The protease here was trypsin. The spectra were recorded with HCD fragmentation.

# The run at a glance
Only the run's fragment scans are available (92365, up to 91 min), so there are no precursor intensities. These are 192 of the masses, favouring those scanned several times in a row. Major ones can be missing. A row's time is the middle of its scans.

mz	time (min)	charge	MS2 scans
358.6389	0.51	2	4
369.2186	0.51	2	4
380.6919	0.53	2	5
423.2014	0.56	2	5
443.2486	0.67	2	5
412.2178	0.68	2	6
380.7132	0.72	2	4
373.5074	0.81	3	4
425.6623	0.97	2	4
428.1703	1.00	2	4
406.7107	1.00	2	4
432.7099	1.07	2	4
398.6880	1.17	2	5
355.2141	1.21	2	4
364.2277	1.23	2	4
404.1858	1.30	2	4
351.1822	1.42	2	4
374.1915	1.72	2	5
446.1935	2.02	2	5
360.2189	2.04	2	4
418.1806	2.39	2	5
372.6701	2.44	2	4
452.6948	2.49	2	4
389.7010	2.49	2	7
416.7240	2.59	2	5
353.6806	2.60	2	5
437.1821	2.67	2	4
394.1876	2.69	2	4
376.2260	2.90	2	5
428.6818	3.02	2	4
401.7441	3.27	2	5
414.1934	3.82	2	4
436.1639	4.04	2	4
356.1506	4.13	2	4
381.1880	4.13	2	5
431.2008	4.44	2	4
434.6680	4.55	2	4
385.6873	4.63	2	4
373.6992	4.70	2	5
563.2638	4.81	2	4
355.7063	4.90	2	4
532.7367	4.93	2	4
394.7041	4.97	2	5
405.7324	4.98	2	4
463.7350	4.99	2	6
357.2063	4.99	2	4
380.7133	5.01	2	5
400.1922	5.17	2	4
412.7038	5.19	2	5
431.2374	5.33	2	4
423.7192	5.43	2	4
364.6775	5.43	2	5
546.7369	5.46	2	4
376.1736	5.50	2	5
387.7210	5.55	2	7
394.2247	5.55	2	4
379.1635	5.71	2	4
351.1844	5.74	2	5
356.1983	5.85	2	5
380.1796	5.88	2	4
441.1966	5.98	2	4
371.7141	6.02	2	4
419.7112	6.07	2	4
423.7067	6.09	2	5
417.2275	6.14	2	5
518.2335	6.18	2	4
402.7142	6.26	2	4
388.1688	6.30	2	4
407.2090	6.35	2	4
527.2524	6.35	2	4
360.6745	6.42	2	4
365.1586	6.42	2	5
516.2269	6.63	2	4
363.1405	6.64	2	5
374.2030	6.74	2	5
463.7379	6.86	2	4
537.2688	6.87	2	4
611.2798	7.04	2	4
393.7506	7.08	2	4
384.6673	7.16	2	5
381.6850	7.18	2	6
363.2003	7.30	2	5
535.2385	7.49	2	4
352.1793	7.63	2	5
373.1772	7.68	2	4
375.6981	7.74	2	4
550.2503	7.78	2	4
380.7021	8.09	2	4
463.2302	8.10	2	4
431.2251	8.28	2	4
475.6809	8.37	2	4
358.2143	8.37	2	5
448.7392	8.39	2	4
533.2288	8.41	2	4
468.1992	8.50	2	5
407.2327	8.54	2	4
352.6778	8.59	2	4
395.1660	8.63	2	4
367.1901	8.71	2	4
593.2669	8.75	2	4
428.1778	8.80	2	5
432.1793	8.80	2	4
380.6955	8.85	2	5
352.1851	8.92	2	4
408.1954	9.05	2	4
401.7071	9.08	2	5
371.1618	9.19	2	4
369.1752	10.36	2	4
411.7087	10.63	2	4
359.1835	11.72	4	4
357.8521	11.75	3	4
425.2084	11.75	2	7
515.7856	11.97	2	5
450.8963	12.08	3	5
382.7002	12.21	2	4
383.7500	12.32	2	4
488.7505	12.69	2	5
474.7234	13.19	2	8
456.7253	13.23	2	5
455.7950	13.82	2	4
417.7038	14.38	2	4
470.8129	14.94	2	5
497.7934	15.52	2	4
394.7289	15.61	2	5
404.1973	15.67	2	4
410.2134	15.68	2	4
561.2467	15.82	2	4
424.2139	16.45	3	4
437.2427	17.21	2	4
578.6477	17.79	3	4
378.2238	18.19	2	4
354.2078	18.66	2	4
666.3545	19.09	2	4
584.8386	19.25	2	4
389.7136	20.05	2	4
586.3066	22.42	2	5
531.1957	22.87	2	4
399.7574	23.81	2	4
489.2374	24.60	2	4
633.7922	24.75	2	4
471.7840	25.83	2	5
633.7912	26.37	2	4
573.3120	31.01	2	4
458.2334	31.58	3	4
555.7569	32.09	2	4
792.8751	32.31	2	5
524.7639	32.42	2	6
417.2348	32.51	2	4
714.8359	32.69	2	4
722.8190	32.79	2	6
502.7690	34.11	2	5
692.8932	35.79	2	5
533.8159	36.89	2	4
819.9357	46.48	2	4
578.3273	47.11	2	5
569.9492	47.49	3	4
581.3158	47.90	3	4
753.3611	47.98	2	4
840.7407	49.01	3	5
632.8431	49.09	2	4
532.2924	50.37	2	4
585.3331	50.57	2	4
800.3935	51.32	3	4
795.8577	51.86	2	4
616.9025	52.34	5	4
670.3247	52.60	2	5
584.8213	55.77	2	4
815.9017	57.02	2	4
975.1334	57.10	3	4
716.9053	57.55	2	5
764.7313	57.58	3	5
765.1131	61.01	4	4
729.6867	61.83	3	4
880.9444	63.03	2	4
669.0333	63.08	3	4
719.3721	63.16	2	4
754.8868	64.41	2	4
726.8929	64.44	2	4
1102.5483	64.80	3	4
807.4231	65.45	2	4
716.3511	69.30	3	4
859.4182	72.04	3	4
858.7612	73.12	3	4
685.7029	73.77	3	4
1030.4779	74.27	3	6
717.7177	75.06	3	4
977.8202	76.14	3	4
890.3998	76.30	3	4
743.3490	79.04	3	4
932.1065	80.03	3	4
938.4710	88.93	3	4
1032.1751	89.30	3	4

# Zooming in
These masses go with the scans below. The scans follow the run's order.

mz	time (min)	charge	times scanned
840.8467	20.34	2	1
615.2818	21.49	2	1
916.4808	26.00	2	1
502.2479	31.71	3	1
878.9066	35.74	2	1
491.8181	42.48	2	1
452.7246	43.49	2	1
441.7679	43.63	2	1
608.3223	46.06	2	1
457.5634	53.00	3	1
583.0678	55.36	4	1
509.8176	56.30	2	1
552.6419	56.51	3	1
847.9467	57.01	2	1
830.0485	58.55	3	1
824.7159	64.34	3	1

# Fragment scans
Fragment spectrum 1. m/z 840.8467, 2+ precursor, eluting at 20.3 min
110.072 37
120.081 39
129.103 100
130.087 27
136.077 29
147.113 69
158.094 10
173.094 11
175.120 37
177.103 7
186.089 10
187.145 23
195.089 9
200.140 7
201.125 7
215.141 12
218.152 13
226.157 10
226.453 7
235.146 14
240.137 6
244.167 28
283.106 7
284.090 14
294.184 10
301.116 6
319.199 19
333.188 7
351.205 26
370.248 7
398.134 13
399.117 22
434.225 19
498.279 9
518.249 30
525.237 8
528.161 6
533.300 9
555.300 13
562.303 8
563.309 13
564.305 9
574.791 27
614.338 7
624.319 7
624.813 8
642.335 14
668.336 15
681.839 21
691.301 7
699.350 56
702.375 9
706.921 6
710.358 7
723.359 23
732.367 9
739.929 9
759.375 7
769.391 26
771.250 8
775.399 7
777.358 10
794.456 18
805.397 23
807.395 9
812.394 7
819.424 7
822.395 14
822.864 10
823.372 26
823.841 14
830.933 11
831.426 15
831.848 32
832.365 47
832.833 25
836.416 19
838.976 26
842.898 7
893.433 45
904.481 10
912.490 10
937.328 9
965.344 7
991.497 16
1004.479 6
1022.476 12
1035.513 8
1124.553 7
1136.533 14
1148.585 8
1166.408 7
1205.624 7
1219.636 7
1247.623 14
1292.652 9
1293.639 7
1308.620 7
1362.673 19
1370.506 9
Proposed peptide: QGDDENEGHGSGFGFK - 0.99
Assigned peaks: 110.07: Imm-H, 120.08: Imm-F, 129.10: y_1-H2O, 130.09: y_1-NH3, 147.11: y_1, 158.09: a_2, 186.09: b_2, 283.11: b_3-H2O, 284.09: b_3-NH3, 294.18: y_2, 301.12: b_3, 351.21: y_3, 398.13: b_4-H2O, 399.12: b_4-NH3, 498.28: y_4, 528.16: b_5-NH3, 555.30: y_5, 624.32: y_6-H2O, 642.34: y_6, 699.35: y_7, 771.25: b_7-NH3, 831.85: prec-H2O(2+), 836.42: y_8, 893.43: y_9, 965.34: b_9-NH3, 1004.48: y_10-H2O, 1022.48: y_10, 1136.53: y_11, 1166.41: b_12-NH3, 1370.51: b_14-NH3

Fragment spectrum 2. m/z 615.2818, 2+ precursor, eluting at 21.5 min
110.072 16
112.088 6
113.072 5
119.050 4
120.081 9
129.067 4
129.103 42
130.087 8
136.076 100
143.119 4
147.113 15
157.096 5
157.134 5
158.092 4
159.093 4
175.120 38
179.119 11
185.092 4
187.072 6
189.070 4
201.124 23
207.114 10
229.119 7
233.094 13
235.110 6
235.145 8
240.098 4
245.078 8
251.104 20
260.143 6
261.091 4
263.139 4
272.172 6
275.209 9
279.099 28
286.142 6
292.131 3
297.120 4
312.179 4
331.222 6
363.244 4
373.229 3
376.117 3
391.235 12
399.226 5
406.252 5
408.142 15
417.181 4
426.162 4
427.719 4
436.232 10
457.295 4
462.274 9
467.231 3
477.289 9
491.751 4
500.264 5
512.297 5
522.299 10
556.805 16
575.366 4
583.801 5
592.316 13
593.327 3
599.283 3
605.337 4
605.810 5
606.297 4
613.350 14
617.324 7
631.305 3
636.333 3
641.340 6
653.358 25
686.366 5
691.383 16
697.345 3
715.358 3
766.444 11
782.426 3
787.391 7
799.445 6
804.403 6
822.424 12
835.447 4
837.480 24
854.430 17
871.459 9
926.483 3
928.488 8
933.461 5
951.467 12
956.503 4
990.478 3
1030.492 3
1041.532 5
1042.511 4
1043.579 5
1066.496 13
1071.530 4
Proposed peptide: YDEMVDAMKK - 0.99
Assigned peaks: 129.10: y_1-H2O, 130.09: y_1-NH3, 136.08: Imm-Y, 147.11: y_1, 251.10: a_2, 261.09: b_2-H2O, 275.21: y_2, 279.10: b_2, 286.14: internal VDA, 376.12: internal DEM, 406.25: y_3, 408.14: b_3, 417.18: internal MVDA, 467.23: y_8-H2O(2+), 477.29: y_4, 592.32: y_5, 691.38: y_6, 822.42: y_7, 933.46: y_8-H2O, 951.47: y_8, 1066.50: y_9

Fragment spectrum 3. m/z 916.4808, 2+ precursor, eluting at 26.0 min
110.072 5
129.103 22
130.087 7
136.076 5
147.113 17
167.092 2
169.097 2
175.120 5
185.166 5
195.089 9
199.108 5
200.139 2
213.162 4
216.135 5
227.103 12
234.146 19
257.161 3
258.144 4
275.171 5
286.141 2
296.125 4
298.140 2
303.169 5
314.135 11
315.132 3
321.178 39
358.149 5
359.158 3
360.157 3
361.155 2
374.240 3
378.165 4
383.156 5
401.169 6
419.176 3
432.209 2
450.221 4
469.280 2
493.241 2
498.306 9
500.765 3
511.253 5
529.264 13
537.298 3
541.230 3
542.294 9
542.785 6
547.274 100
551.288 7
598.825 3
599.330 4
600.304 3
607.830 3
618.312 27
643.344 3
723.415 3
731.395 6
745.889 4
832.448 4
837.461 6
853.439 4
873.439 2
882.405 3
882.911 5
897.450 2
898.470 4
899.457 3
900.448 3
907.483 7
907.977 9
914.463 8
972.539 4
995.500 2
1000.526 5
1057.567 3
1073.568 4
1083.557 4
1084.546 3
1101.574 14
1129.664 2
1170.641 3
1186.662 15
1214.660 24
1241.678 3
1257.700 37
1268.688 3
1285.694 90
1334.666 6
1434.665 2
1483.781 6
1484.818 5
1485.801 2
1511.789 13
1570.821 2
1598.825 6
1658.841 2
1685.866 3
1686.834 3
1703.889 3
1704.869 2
Proposed peptide: LVERPQNYTLAPESSK - 0.70 or LVERPQNYTIAPESSK - 0.30
Assigned peaks, taking the likeliest candidate: 129.10: y_1-H2O, 130.09: y_1-NH3, 136.08: Imm-Y, 147.11: y_1, 169.10: internal AP, 185.17: a_2, 199.11: internal PE-CO, 213.16: b_2, 216.14: y_2-H2O, 227.10: internal PE, 234.15: y_2, 296.13: internal PES-H2O, 298.14: internal APE, 303.17: y_3-H2O, 314.14: internal PES, 321.18: y_3, 401.17: internal PESS, 432.21: y_4-H2O, 450.22: y_4, 498.31: b_4, 500.77: b_8(2+), 529.26: y_5-H2O, 547.27: y_5, 551.29: b_9(2+), 598.83: b_10-H2O(2+), 599.33: b_10-H2O(2+) iso1, 600.30: y_6-H2O, 607.83: b_10(2+), 618.31: y_6, 643.34: b_11(2+), 723.42: b_6, 731.40: y_7, 745.89: y_13(2+), 832.45: y_8, 837.46: b_7, 907.48: prec-H2O(2+), 907.98: prec-NH3(2+), 995.50: y_9, 1000.53: b_8, 1083.56: b_9-H2O, 1084.55: b_9-NH3, 1101.57: b_9, 1186.66: a_10, 1214.66: b_10, 1257.70: a_11, 1285.69: b_11, 1334.67: y_12, 1511.79: b_13, 1570.82: a_14, 1598.83: b_14, 1685.87: b_15

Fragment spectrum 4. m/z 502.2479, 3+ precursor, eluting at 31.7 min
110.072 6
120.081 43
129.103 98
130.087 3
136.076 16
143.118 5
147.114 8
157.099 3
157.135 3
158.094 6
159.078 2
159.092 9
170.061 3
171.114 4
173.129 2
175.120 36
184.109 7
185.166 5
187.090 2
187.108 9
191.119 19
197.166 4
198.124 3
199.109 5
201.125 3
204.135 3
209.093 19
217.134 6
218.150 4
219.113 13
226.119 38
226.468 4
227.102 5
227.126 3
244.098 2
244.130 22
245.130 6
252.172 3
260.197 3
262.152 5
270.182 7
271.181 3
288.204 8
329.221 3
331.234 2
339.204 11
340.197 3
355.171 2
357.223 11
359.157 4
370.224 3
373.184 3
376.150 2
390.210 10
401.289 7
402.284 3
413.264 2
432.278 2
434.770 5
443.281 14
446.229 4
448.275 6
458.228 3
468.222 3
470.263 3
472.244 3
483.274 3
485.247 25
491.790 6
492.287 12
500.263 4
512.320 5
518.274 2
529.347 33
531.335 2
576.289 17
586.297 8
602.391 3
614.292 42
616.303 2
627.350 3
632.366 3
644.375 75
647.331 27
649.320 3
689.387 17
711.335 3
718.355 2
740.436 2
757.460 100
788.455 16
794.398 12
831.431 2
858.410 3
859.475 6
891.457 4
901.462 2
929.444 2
Proposed peptide: RGGVDEPFAWQSR - 0.99
Assigned peaks: 120.08: Imm-F, 158.09: y_1-NH3, 159.09: Imm-W, 175.12: y_1, 262.15: y_2, 370.22: b_4, 373.18: y_3-NH3, 390.21: y_3, 446.23: y_7(2+), 468.22: b_5-NH3, 485.25: b_5, 576.29: y_4, 586.30: a_6, 614.29: b_6, 647.33: y_5, 711.34: b_7, 794.40: y_6, 858.41: b_8, 891.46: y_7, 901.46: a_9, 929.44: b_9

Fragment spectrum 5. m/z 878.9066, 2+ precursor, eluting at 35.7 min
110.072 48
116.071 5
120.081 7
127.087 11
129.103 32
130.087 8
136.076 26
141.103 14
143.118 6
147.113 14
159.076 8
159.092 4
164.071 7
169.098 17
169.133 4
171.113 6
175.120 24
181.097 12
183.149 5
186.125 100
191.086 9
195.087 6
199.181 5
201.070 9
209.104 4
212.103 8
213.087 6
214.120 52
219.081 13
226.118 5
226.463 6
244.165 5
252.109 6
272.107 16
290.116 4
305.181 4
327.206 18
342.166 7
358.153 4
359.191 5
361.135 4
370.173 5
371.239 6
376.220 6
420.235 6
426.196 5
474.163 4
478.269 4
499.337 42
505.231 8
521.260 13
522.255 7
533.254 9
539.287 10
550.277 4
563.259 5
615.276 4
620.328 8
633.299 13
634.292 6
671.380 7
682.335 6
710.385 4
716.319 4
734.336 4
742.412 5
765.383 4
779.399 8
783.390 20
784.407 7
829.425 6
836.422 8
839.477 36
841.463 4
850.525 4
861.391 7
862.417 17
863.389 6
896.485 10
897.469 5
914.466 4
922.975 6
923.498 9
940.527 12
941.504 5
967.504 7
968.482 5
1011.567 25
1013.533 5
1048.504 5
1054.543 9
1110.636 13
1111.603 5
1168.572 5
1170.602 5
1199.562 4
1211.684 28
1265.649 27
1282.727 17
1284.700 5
Proposed peptide: MSASDPNSAIYVTDSAK - 0.99
Assigned peaks: 129.10: y_1-H2O, 130.09: y_1-NH3, 136.08: Imm-Y, 147.11: y_1, 191.09: a_2, 201.07: b_2-H2O, 219.08: b_2, 272.11: b_3-H2O, 290.12: b_3, 305.18: y_3, 474.16: b_5-H2O, 521.26: y_5, 620.33: y_6, 682.34: y_13-NH3(2+), 765.38: y_7-H2O, 783.39: y_7, 896.49: y_8, 967.50: y_9, 1054.54: y_10, 1168.57: y_11, 1265.65: y_12

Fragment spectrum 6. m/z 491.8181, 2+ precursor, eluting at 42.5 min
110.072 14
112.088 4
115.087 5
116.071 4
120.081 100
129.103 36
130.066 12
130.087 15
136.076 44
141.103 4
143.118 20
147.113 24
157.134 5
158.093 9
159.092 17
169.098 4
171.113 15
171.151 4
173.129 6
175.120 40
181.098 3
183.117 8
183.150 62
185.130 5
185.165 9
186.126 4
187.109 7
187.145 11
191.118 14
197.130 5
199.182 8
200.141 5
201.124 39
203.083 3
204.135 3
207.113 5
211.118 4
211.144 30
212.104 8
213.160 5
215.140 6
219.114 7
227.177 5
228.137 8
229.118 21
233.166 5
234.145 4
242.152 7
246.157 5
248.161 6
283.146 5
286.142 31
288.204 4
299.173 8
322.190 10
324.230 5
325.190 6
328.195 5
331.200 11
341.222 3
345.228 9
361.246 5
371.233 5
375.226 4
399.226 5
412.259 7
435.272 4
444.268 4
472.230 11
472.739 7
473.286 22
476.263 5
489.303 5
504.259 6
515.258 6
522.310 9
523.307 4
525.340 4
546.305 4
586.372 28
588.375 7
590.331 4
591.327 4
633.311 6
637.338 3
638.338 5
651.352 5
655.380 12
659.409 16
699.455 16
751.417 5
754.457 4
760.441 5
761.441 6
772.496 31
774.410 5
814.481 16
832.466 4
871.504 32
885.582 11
Proposed peptide: PLLAVQLTK - 0.99
Assigned peaks: 129.10: y_1-H2O, 130.09: y_1-NH3, 147.11: y_1, 183.15: a_2, 211.14: b_2, 248.16: y_2, 324.23: b_3, 361.25: y_3, 489.30: y_4, 588.38: y_5, 659.41: y_6, 772.50: y_7, 885.58: y_8

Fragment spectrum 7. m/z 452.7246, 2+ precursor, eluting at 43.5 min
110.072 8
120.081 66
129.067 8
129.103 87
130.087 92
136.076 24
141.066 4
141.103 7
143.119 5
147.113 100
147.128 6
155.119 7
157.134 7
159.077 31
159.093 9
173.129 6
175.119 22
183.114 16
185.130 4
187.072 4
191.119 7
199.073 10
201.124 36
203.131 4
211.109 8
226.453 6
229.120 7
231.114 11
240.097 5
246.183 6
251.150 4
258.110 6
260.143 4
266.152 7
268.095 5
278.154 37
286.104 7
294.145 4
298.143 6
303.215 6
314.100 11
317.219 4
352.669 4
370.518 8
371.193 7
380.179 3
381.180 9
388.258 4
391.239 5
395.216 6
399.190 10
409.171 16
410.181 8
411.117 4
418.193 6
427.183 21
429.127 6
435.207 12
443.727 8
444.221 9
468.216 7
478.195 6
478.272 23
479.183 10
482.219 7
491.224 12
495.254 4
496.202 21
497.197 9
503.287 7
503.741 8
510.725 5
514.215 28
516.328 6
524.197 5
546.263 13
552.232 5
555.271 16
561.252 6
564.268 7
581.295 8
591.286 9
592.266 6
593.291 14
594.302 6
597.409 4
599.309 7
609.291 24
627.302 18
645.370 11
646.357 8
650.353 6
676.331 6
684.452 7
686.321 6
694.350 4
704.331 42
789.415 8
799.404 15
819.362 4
Proposed peptide: D(-h2o)LTDSLMK - 0.55 or DLT(-h2o)DSLMK - 0.30
Assigned peaks, taking the likeliest candidate: 129.10: y_1-H2O, 130.09: y_1-NH3, 147.11: y_1, 183.11: a_2, 211.11: b_2, 260.14: y_2-H2O, 278.15: y_2, 294.15: b_3-H2O, 391.24: y_3, 395.22: y_7-H2O(2+), 399.19: a_4, 409.17: b_4-H2O, 427.18: b_4, 443.73: prec-H2O(2+), 444.22: prec-NH3(2+), 478.27: y_4, 496.20: b_5-H2O, 514.22: b_5, 593.29: y_5, 599.31: a_6, 609.29: b_6-H2O, 627.30: b_6, 676.33: y_6-H2O, 694.35: y_6, 789.42: y_7-H2O

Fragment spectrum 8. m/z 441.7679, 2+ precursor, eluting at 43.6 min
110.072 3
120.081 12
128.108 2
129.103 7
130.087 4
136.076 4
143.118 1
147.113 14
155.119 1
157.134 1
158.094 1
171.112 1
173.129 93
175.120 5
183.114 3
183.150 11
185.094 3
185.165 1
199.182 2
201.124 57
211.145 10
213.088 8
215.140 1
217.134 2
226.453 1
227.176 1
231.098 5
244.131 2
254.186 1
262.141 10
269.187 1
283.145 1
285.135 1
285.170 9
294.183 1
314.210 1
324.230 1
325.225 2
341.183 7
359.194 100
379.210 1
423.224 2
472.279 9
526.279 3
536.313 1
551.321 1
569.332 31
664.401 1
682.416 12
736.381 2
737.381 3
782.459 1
Proposed peptide: SLLPLPDK - 0.95
Assigned peaks: 129.10: y_1-H2O, 130.09: y_1-NH3, 147.11: y_1, 173.13: a_2, 183.11: b_2-H2O, 183.15: internal LP-CO, 185.09: internal PD-CO, 199.18: internal LL-CO, 201.12: b_2, 211.15: internal LP, 213.09: internal PD, 227.18: internal LL, 244.13: y_2-H2O, 262.14: y_2, 285.17: y_5(2+), 314.21: b_3, 324.23: internal LLP, 341.18: y_3-H2O, 359.19: y_3, 423.22: internal PLPD, 472.28: y_4, 551.32: y_5-H2O, 569.33: y_5, 664.40: y_6-H2O, 682.42: y_6

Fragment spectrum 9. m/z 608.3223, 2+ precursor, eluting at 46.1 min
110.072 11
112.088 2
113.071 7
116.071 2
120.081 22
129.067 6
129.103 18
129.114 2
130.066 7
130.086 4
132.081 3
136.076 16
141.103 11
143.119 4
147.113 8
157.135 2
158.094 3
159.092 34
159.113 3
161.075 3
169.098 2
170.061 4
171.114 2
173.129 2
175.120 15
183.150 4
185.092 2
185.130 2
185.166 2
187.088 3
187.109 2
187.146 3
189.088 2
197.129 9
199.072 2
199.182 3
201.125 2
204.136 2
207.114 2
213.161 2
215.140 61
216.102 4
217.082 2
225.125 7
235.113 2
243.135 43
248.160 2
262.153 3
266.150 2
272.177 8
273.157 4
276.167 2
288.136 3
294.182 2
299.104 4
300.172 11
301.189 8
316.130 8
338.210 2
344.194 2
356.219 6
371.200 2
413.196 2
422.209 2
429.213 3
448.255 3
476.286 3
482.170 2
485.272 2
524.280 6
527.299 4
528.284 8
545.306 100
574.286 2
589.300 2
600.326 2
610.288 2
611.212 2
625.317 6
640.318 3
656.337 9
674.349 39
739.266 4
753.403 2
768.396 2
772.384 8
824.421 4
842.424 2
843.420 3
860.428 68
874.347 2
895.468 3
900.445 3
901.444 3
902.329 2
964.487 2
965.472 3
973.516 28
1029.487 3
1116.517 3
Proposed peptide: EIIWEPSVSR - 0.99
Assigned peaks: 112.09: Imm-R-NH3, 129.11: Imm-R, 158.09: y_1-NH3, 159.09: Imm-W, 175.12: y_1, 185.09: internal PS, 215.14: a_2, 225.13: b_2-H2O, 243.14: b_2, 262.15: y_2, 272.18: internal IW-CO, 273.16: y_5(2+), 288.14: internal WE-CO, 300.17: internal IW, 316.13: internal WE, 338.21: b_3-H2O, 344.19: y_3-NH3, 356.22: b_3, 422.21: y_7-NH3(2+), 429.21: internal IWE, 448.26: y_4, 527.30: y_5-H2O, 528.28: y_5-NH3, 545.31: y_5, 656.34: y_6-H2O, 674.35: y_6, 768.40: b_6, 842.42: y_7-H2O, 860.43: y_7, 973.52: y_8
Another precursor seems to contribute: VSEQFTAMFR [z=2] - 187.11: b_2, 625.32: y_5, 772.38: y_6, 900.45: y_7, 1029.49: y_8, 1116.52: y_9

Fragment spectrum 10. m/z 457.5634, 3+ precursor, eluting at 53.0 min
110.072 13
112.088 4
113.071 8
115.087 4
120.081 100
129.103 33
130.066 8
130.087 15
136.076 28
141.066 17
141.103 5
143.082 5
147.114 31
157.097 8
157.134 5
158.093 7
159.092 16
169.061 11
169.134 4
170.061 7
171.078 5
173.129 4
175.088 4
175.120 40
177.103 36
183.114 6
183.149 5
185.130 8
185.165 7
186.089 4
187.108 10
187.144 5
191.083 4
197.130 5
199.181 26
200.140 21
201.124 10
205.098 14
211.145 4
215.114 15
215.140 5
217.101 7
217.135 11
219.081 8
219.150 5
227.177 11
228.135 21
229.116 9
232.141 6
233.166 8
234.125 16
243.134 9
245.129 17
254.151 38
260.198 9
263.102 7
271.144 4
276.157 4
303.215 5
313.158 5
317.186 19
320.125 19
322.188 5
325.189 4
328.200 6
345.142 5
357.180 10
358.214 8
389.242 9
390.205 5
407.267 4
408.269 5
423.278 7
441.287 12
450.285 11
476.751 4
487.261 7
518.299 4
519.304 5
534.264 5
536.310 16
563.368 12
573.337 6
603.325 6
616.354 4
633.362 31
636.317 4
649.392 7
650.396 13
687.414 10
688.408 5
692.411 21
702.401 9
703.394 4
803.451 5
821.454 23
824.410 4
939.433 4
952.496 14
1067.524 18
Proposed peptide: VGFDMEEIFRK - 0.99
Assigned peaks: 112.09: Imm-R-NH3, 120.08: Imm-F, 129.10: a_2, 130.09: y_1-NH3, 147.11: y_1, 157.10: b_2, 217.14: y_3-NH3(2+), 303.22: y_2, 320.13: internal GFD, 390.21: internal EIF, 450.29: y_3, 476.75: y_7(2+), 534.26: y_8(2+), 563.37: y_4, 636.32: y_10(2+), 692.41: y_5, 803.45: y_6-H2O, 821.45: y_6, 952.50: y_7, 1067.52: y_8

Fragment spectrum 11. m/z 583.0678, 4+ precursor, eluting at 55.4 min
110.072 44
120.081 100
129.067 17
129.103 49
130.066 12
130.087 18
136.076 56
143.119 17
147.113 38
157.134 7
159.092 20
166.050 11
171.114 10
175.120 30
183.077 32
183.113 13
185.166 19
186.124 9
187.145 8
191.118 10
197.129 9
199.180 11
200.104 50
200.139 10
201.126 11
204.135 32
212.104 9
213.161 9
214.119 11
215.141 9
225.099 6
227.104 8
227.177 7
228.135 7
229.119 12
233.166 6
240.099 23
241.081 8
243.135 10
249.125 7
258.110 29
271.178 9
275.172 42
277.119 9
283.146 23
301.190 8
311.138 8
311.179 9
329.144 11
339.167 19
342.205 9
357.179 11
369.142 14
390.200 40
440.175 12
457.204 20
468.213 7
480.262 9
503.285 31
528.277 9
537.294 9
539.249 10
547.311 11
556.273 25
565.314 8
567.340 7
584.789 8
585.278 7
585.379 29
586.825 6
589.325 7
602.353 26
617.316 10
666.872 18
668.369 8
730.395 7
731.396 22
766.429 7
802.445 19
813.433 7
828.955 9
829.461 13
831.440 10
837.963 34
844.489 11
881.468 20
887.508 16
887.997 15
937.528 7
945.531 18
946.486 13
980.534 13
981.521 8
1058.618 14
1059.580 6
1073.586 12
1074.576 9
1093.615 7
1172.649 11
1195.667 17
Proposed peptide: AQEQVVAGTLHHLTLEVIDAGK - 0.99
Assigned peaks: 110.07: Imm-H, 129.10: y_1-H2O, 130.09: y_1-NH3, 147.11: y_1, 183.08: b_2-NH3, 186.12: y_2-H2O, 200.10: b_2, 204.14: y_2, 228.14: internal VAG, 275.17: y_3, 311.14: b_3-H2O, 329.14: b_3, 339.17: internal EQV-H2O, 342.21: internal LEV, 357.18: internal EQV, 390.20: y_4, 440.18: b_4-NH3, 457.20: b_4, 503.29: y_5, 528.28: a_5, 539.25: b_5-NH3, 556.27: b_5, 565.31: y_21(4+), 602.35: y_6, 666.87: y_12(2+), 731.40: y_7, 802.45: y_15(2+), 828.96: y_16-H2O(2+), 829.46: y_16-NH3(2+), 837.96: y_16(2+), 844.49: y_8, 887.51: y_17(2+), 945.53: y_9, 1058.62: y_10, 1195.67: y_11

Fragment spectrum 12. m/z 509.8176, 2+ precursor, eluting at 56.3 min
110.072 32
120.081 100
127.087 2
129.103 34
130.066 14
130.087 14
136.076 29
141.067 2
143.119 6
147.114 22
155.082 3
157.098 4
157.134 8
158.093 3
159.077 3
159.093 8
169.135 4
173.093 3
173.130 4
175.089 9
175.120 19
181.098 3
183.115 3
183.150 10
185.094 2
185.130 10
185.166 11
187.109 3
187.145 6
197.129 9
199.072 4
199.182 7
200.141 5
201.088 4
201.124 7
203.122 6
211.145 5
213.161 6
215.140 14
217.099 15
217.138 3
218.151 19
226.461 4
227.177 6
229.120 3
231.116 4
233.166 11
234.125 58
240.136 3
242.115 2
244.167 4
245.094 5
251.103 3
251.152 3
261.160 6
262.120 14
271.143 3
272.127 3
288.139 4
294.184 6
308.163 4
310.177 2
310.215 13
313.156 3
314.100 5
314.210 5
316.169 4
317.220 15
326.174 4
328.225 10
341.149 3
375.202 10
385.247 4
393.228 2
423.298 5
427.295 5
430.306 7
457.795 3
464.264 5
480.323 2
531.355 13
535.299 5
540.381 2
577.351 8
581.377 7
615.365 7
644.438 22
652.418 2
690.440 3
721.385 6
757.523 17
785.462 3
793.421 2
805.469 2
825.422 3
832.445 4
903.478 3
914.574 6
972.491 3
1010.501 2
Proposed peptide: NFLLTIVAK - 0.99
Assigned peaks: 120.08: Imm-F, 129.10: y_1-H2O, 130.09: y_1-NH3, 147.11: y_1, 200.14: y_2-H2O, 201.12: y_2-NH3, 218.15: y_2, 234.13: a_2, 245.09: b_2-NH3, 262.12: b_2, 310.22: internal LLT-H2O, 314.21: y_6-NH3(2+), 317.22: y_3, 328.23: internal LLT, 375.20: b_3, 385.25: internal TIVA, 427.30: internal LTIV, 430.31: y_4, 531.36: y_5, 644.44: y_6, 757.52: y_7

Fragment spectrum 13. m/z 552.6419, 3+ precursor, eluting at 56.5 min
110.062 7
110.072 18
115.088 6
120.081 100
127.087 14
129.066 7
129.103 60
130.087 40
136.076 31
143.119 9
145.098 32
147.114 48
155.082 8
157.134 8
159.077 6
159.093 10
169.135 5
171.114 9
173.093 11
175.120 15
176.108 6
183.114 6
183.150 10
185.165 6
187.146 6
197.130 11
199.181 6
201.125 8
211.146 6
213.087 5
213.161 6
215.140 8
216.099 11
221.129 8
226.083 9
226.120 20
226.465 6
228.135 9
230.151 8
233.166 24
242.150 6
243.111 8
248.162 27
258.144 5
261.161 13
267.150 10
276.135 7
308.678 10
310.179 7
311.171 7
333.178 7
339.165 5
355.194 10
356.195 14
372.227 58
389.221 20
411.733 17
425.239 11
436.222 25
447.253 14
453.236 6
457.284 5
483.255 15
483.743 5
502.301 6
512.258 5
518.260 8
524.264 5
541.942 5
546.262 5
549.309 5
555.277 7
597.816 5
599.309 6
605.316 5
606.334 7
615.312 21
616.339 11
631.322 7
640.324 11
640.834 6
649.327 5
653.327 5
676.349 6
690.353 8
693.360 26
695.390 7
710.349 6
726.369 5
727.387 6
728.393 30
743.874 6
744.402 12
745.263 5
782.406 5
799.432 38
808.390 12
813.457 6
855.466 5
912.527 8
Proposed peptide: LFQLNQLALNEPQK - 0.99
Assigned peaks: 120.08: Imm-F, 129.10: y_1-H2O, 130.09: y_1-NH3, 147.11: y_1, 233.17: a_2, 258.14: y_2-NH3, 261.16: b_2, 355.19: y_3-NH3, 356.20: internal QLN, 372.23: y_3, 389.22: b_3, 483.26: y_4-H2O, 502.30: b_4, 599.31: b_5-NH3, 615.31: y_5, 616.34: b_5, 727.39: b_6-NH3, 728.39: y_6, 744.40: b_6, 782.41: y_7-NH3, 799.43: y_7, 912.53: y_8

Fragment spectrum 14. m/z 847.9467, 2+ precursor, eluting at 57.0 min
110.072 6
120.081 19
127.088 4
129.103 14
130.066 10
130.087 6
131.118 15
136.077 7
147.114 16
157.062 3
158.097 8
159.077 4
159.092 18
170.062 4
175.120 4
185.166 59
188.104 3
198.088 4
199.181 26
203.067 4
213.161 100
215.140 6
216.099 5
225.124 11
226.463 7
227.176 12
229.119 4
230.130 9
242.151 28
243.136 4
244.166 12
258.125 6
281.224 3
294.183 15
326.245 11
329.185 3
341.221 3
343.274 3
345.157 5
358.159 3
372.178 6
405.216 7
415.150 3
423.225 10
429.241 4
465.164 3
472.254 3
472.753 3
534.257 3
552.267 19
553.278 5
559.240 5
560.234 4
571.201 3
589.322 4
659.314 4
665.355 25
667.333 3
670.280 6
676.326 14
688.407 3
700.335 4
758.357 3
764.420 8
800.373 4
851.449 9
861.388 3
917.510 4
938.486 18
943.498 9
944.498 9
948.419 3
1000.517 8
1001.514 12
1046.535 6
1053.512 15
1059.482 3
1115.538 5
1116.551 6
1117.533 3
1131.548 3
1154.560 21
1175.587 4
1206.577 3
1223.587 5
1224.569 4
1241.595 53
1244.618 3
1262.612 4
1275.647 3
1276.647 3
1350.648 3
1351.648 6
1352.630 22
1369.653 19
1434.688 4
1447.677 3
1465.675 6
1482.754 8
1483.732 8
Proposed peptide: VLIQSTDSSVLEEFK - 0.99
Assigned peaks: 120.08: Imm-F, 129.10: y_1-H2O, 130.09: y_1-NH3, 147.11: y_1, 185.17: a_2, 188.10: internal QS-CO, 198.09: internal QS-H2O, 199.18: internal LI-CO, 203.07: internal DS, 213.16: b_2, 215.14: internal LE-CO, 216.10: internal QS, 225.12: internal LE-H2O, 227.18: internal LI, 242.15: internal IQ, 243.14: internal LE, 294.18: y_2, 326.25: b_3, 329.19: internal IQS, 372.18: internal LEE, 405.22: y_3-H2O, 423.23: y_3, 534.26: y_4-H2O, 552.27: y_4, 665.36: y_5, 676.33: y_12-H2O(2+), 764.42: y_6, 851.45: y_7, 938.49: y_8, 1053.51: y_9, 1154.56: y_10, 1223.59: y_11-H2O, 1224.57: y_11-NH3, 1241.60: y_11, 1351.65: y_12-H2O, 1352.63: y_12-NH3, 1369.65: y_12

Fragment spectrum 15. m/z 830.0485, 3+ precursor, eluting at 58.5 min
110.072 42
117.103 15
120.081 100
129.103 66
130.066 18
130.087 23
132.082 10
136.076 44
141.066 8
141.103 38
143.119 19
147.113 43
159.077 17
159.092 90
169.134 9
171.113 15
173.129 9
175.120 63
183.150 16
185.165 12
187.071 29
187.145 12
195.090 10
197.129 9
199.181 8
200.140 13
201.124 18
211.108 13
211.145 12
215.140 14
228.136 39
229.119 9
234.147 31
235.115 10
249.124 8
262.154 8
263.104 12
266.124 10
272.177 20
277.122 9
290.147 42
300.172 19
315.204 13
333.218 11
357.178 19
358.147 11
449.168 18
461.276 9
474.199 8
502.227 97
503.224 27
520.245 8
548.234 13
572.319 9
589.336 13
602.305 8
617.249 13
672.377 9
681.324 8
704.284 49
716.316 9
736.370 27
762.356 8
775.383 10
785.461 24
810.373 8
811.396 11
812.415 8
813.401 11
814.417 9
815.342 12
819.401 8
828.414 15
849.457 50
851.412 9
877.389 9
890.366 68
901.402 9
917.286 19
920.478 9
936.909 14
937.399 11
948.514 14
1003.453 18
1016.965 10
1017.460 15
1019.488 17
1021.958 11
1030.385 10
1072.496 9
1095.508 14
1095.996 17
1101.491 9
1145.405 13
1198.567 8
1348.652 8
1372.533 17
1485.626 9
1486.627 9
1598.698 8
Proposed peptide: GEFDVQSTFEGDNNVLM(ox)QQVSK - 0.99
Assigned peaks: 120.08: Imm-F, 129.10: y_1-H2O, 130.09: y_1-NH3, 147.11: y_1, 159.08: a_2, 187.07: b_2, 234.15: y_2, 315.20: y_3-H2O, 333.22: y_3, 449.17: b_4, 461.28: y_4, 520.25: a_5, 548.23: b_5, 589.34: y_5, 736.37: y_6, 849.46: y_7, 948.51: y_8, 1348.65: y_12

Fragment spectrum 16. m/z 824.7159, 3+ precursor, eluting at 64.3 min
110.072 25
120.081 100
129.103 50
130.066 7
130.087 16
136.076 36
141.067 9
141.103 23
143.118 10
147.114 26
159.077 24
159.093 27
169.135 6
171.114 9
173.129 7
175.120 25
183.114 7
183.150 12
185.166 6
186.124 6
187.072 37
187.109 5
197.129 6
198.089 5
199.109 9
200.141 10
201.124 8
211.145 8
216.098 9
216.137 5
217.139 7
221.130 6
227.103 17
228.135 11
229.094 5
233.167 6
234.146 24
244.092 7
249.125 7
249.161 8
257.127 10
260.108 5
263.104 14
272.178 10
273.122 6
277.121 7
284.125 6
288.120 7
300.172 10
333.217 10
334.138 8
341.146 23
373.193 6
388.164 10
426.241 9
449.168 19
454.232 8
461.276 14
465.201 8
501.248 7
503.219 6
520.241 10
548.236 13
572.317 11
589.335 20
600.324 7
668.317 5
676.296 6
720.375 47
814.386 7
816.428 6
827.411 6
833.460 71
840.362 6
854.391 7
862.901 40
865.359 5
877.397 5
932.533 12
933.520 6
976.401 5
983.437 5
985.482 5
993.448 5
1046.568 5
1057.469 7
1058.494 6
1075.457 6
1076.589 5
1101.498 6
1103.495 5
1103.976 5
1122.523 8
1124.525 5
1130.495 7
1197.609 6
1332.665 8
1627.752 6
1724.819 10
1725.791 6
Relative to scan 15, this peptide measures about 16.00 Da lighter. The peaks in common include scan 15's b_2, b_4, b_5, y_1, y_2, y_3, y_4 and y_5. Moved by the same mass: that scan's y_6 to 720.38, y_7 to 833.46, y_8 to 932.53, y_12 to 1332.67.
Proposed peptide: GEFDVQSTFEGDNNVLMQQVSK - 0.99
Assigned peaks: 120.08: Imm-F, 129.10: y_1-H2O, 130.09: y_1-NH3, 147.11: y_1, 159.08: a_2, 187.07: b_2, 216.14: y_2-H2O, 234.15: y_2, 333.22: y_3, 334.14: b_3, 373.19: internal LMQ, 388.16: internal MQQ, 449.17: b_4, 461.28: y_4, 465.20: internal STFE, 501.25: internal LMQQ, 520.24: a_5, 548.24: b_5, 572.32: y_5-NH3, 589.34: y_5, 676.30: b_6, 720.38: y_6, 816.43: y_7-NH3, 833.46: y_7, 932.53: y_8, 993.45: b_9-H2O, 1046.57: y_9, 1332.67: y_12

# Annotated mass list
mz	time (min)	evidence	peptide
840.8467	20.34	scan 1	QGDDENEGHGSGFGFK
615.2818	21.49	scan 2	YDEMVDAMKK
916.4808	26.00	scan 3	LVERPQNYTLAPESSK (I or L uncertain)
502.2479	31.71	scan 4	RGGVDEPFAWQSR
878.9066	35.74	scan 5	MSASDPNSAIYVTDSAK
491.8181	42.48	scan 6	PLLAVQLTK
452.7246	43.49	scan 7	D(-h2o)LTDSLMK (site uncertain)
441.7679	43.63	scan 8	SLLPLPDK
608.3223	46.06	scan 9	EIIWEPSVSR
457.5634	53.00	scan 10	VGFDMEEIFRK
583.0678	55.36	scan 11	AQEQVVAGTLHHLTLEVIDAGK
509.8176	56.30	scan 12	NFLLTIVAK
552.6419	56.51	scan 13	LFQLNQLALNEPQK
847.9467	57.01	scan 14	VLIQSTDSSVLEEFK
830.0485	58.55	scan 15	GEFDVQSTFEGDNNVLM(ox)QQVSK
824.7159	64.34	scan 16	GEFDVQSTFEGDNNVLMQQVSK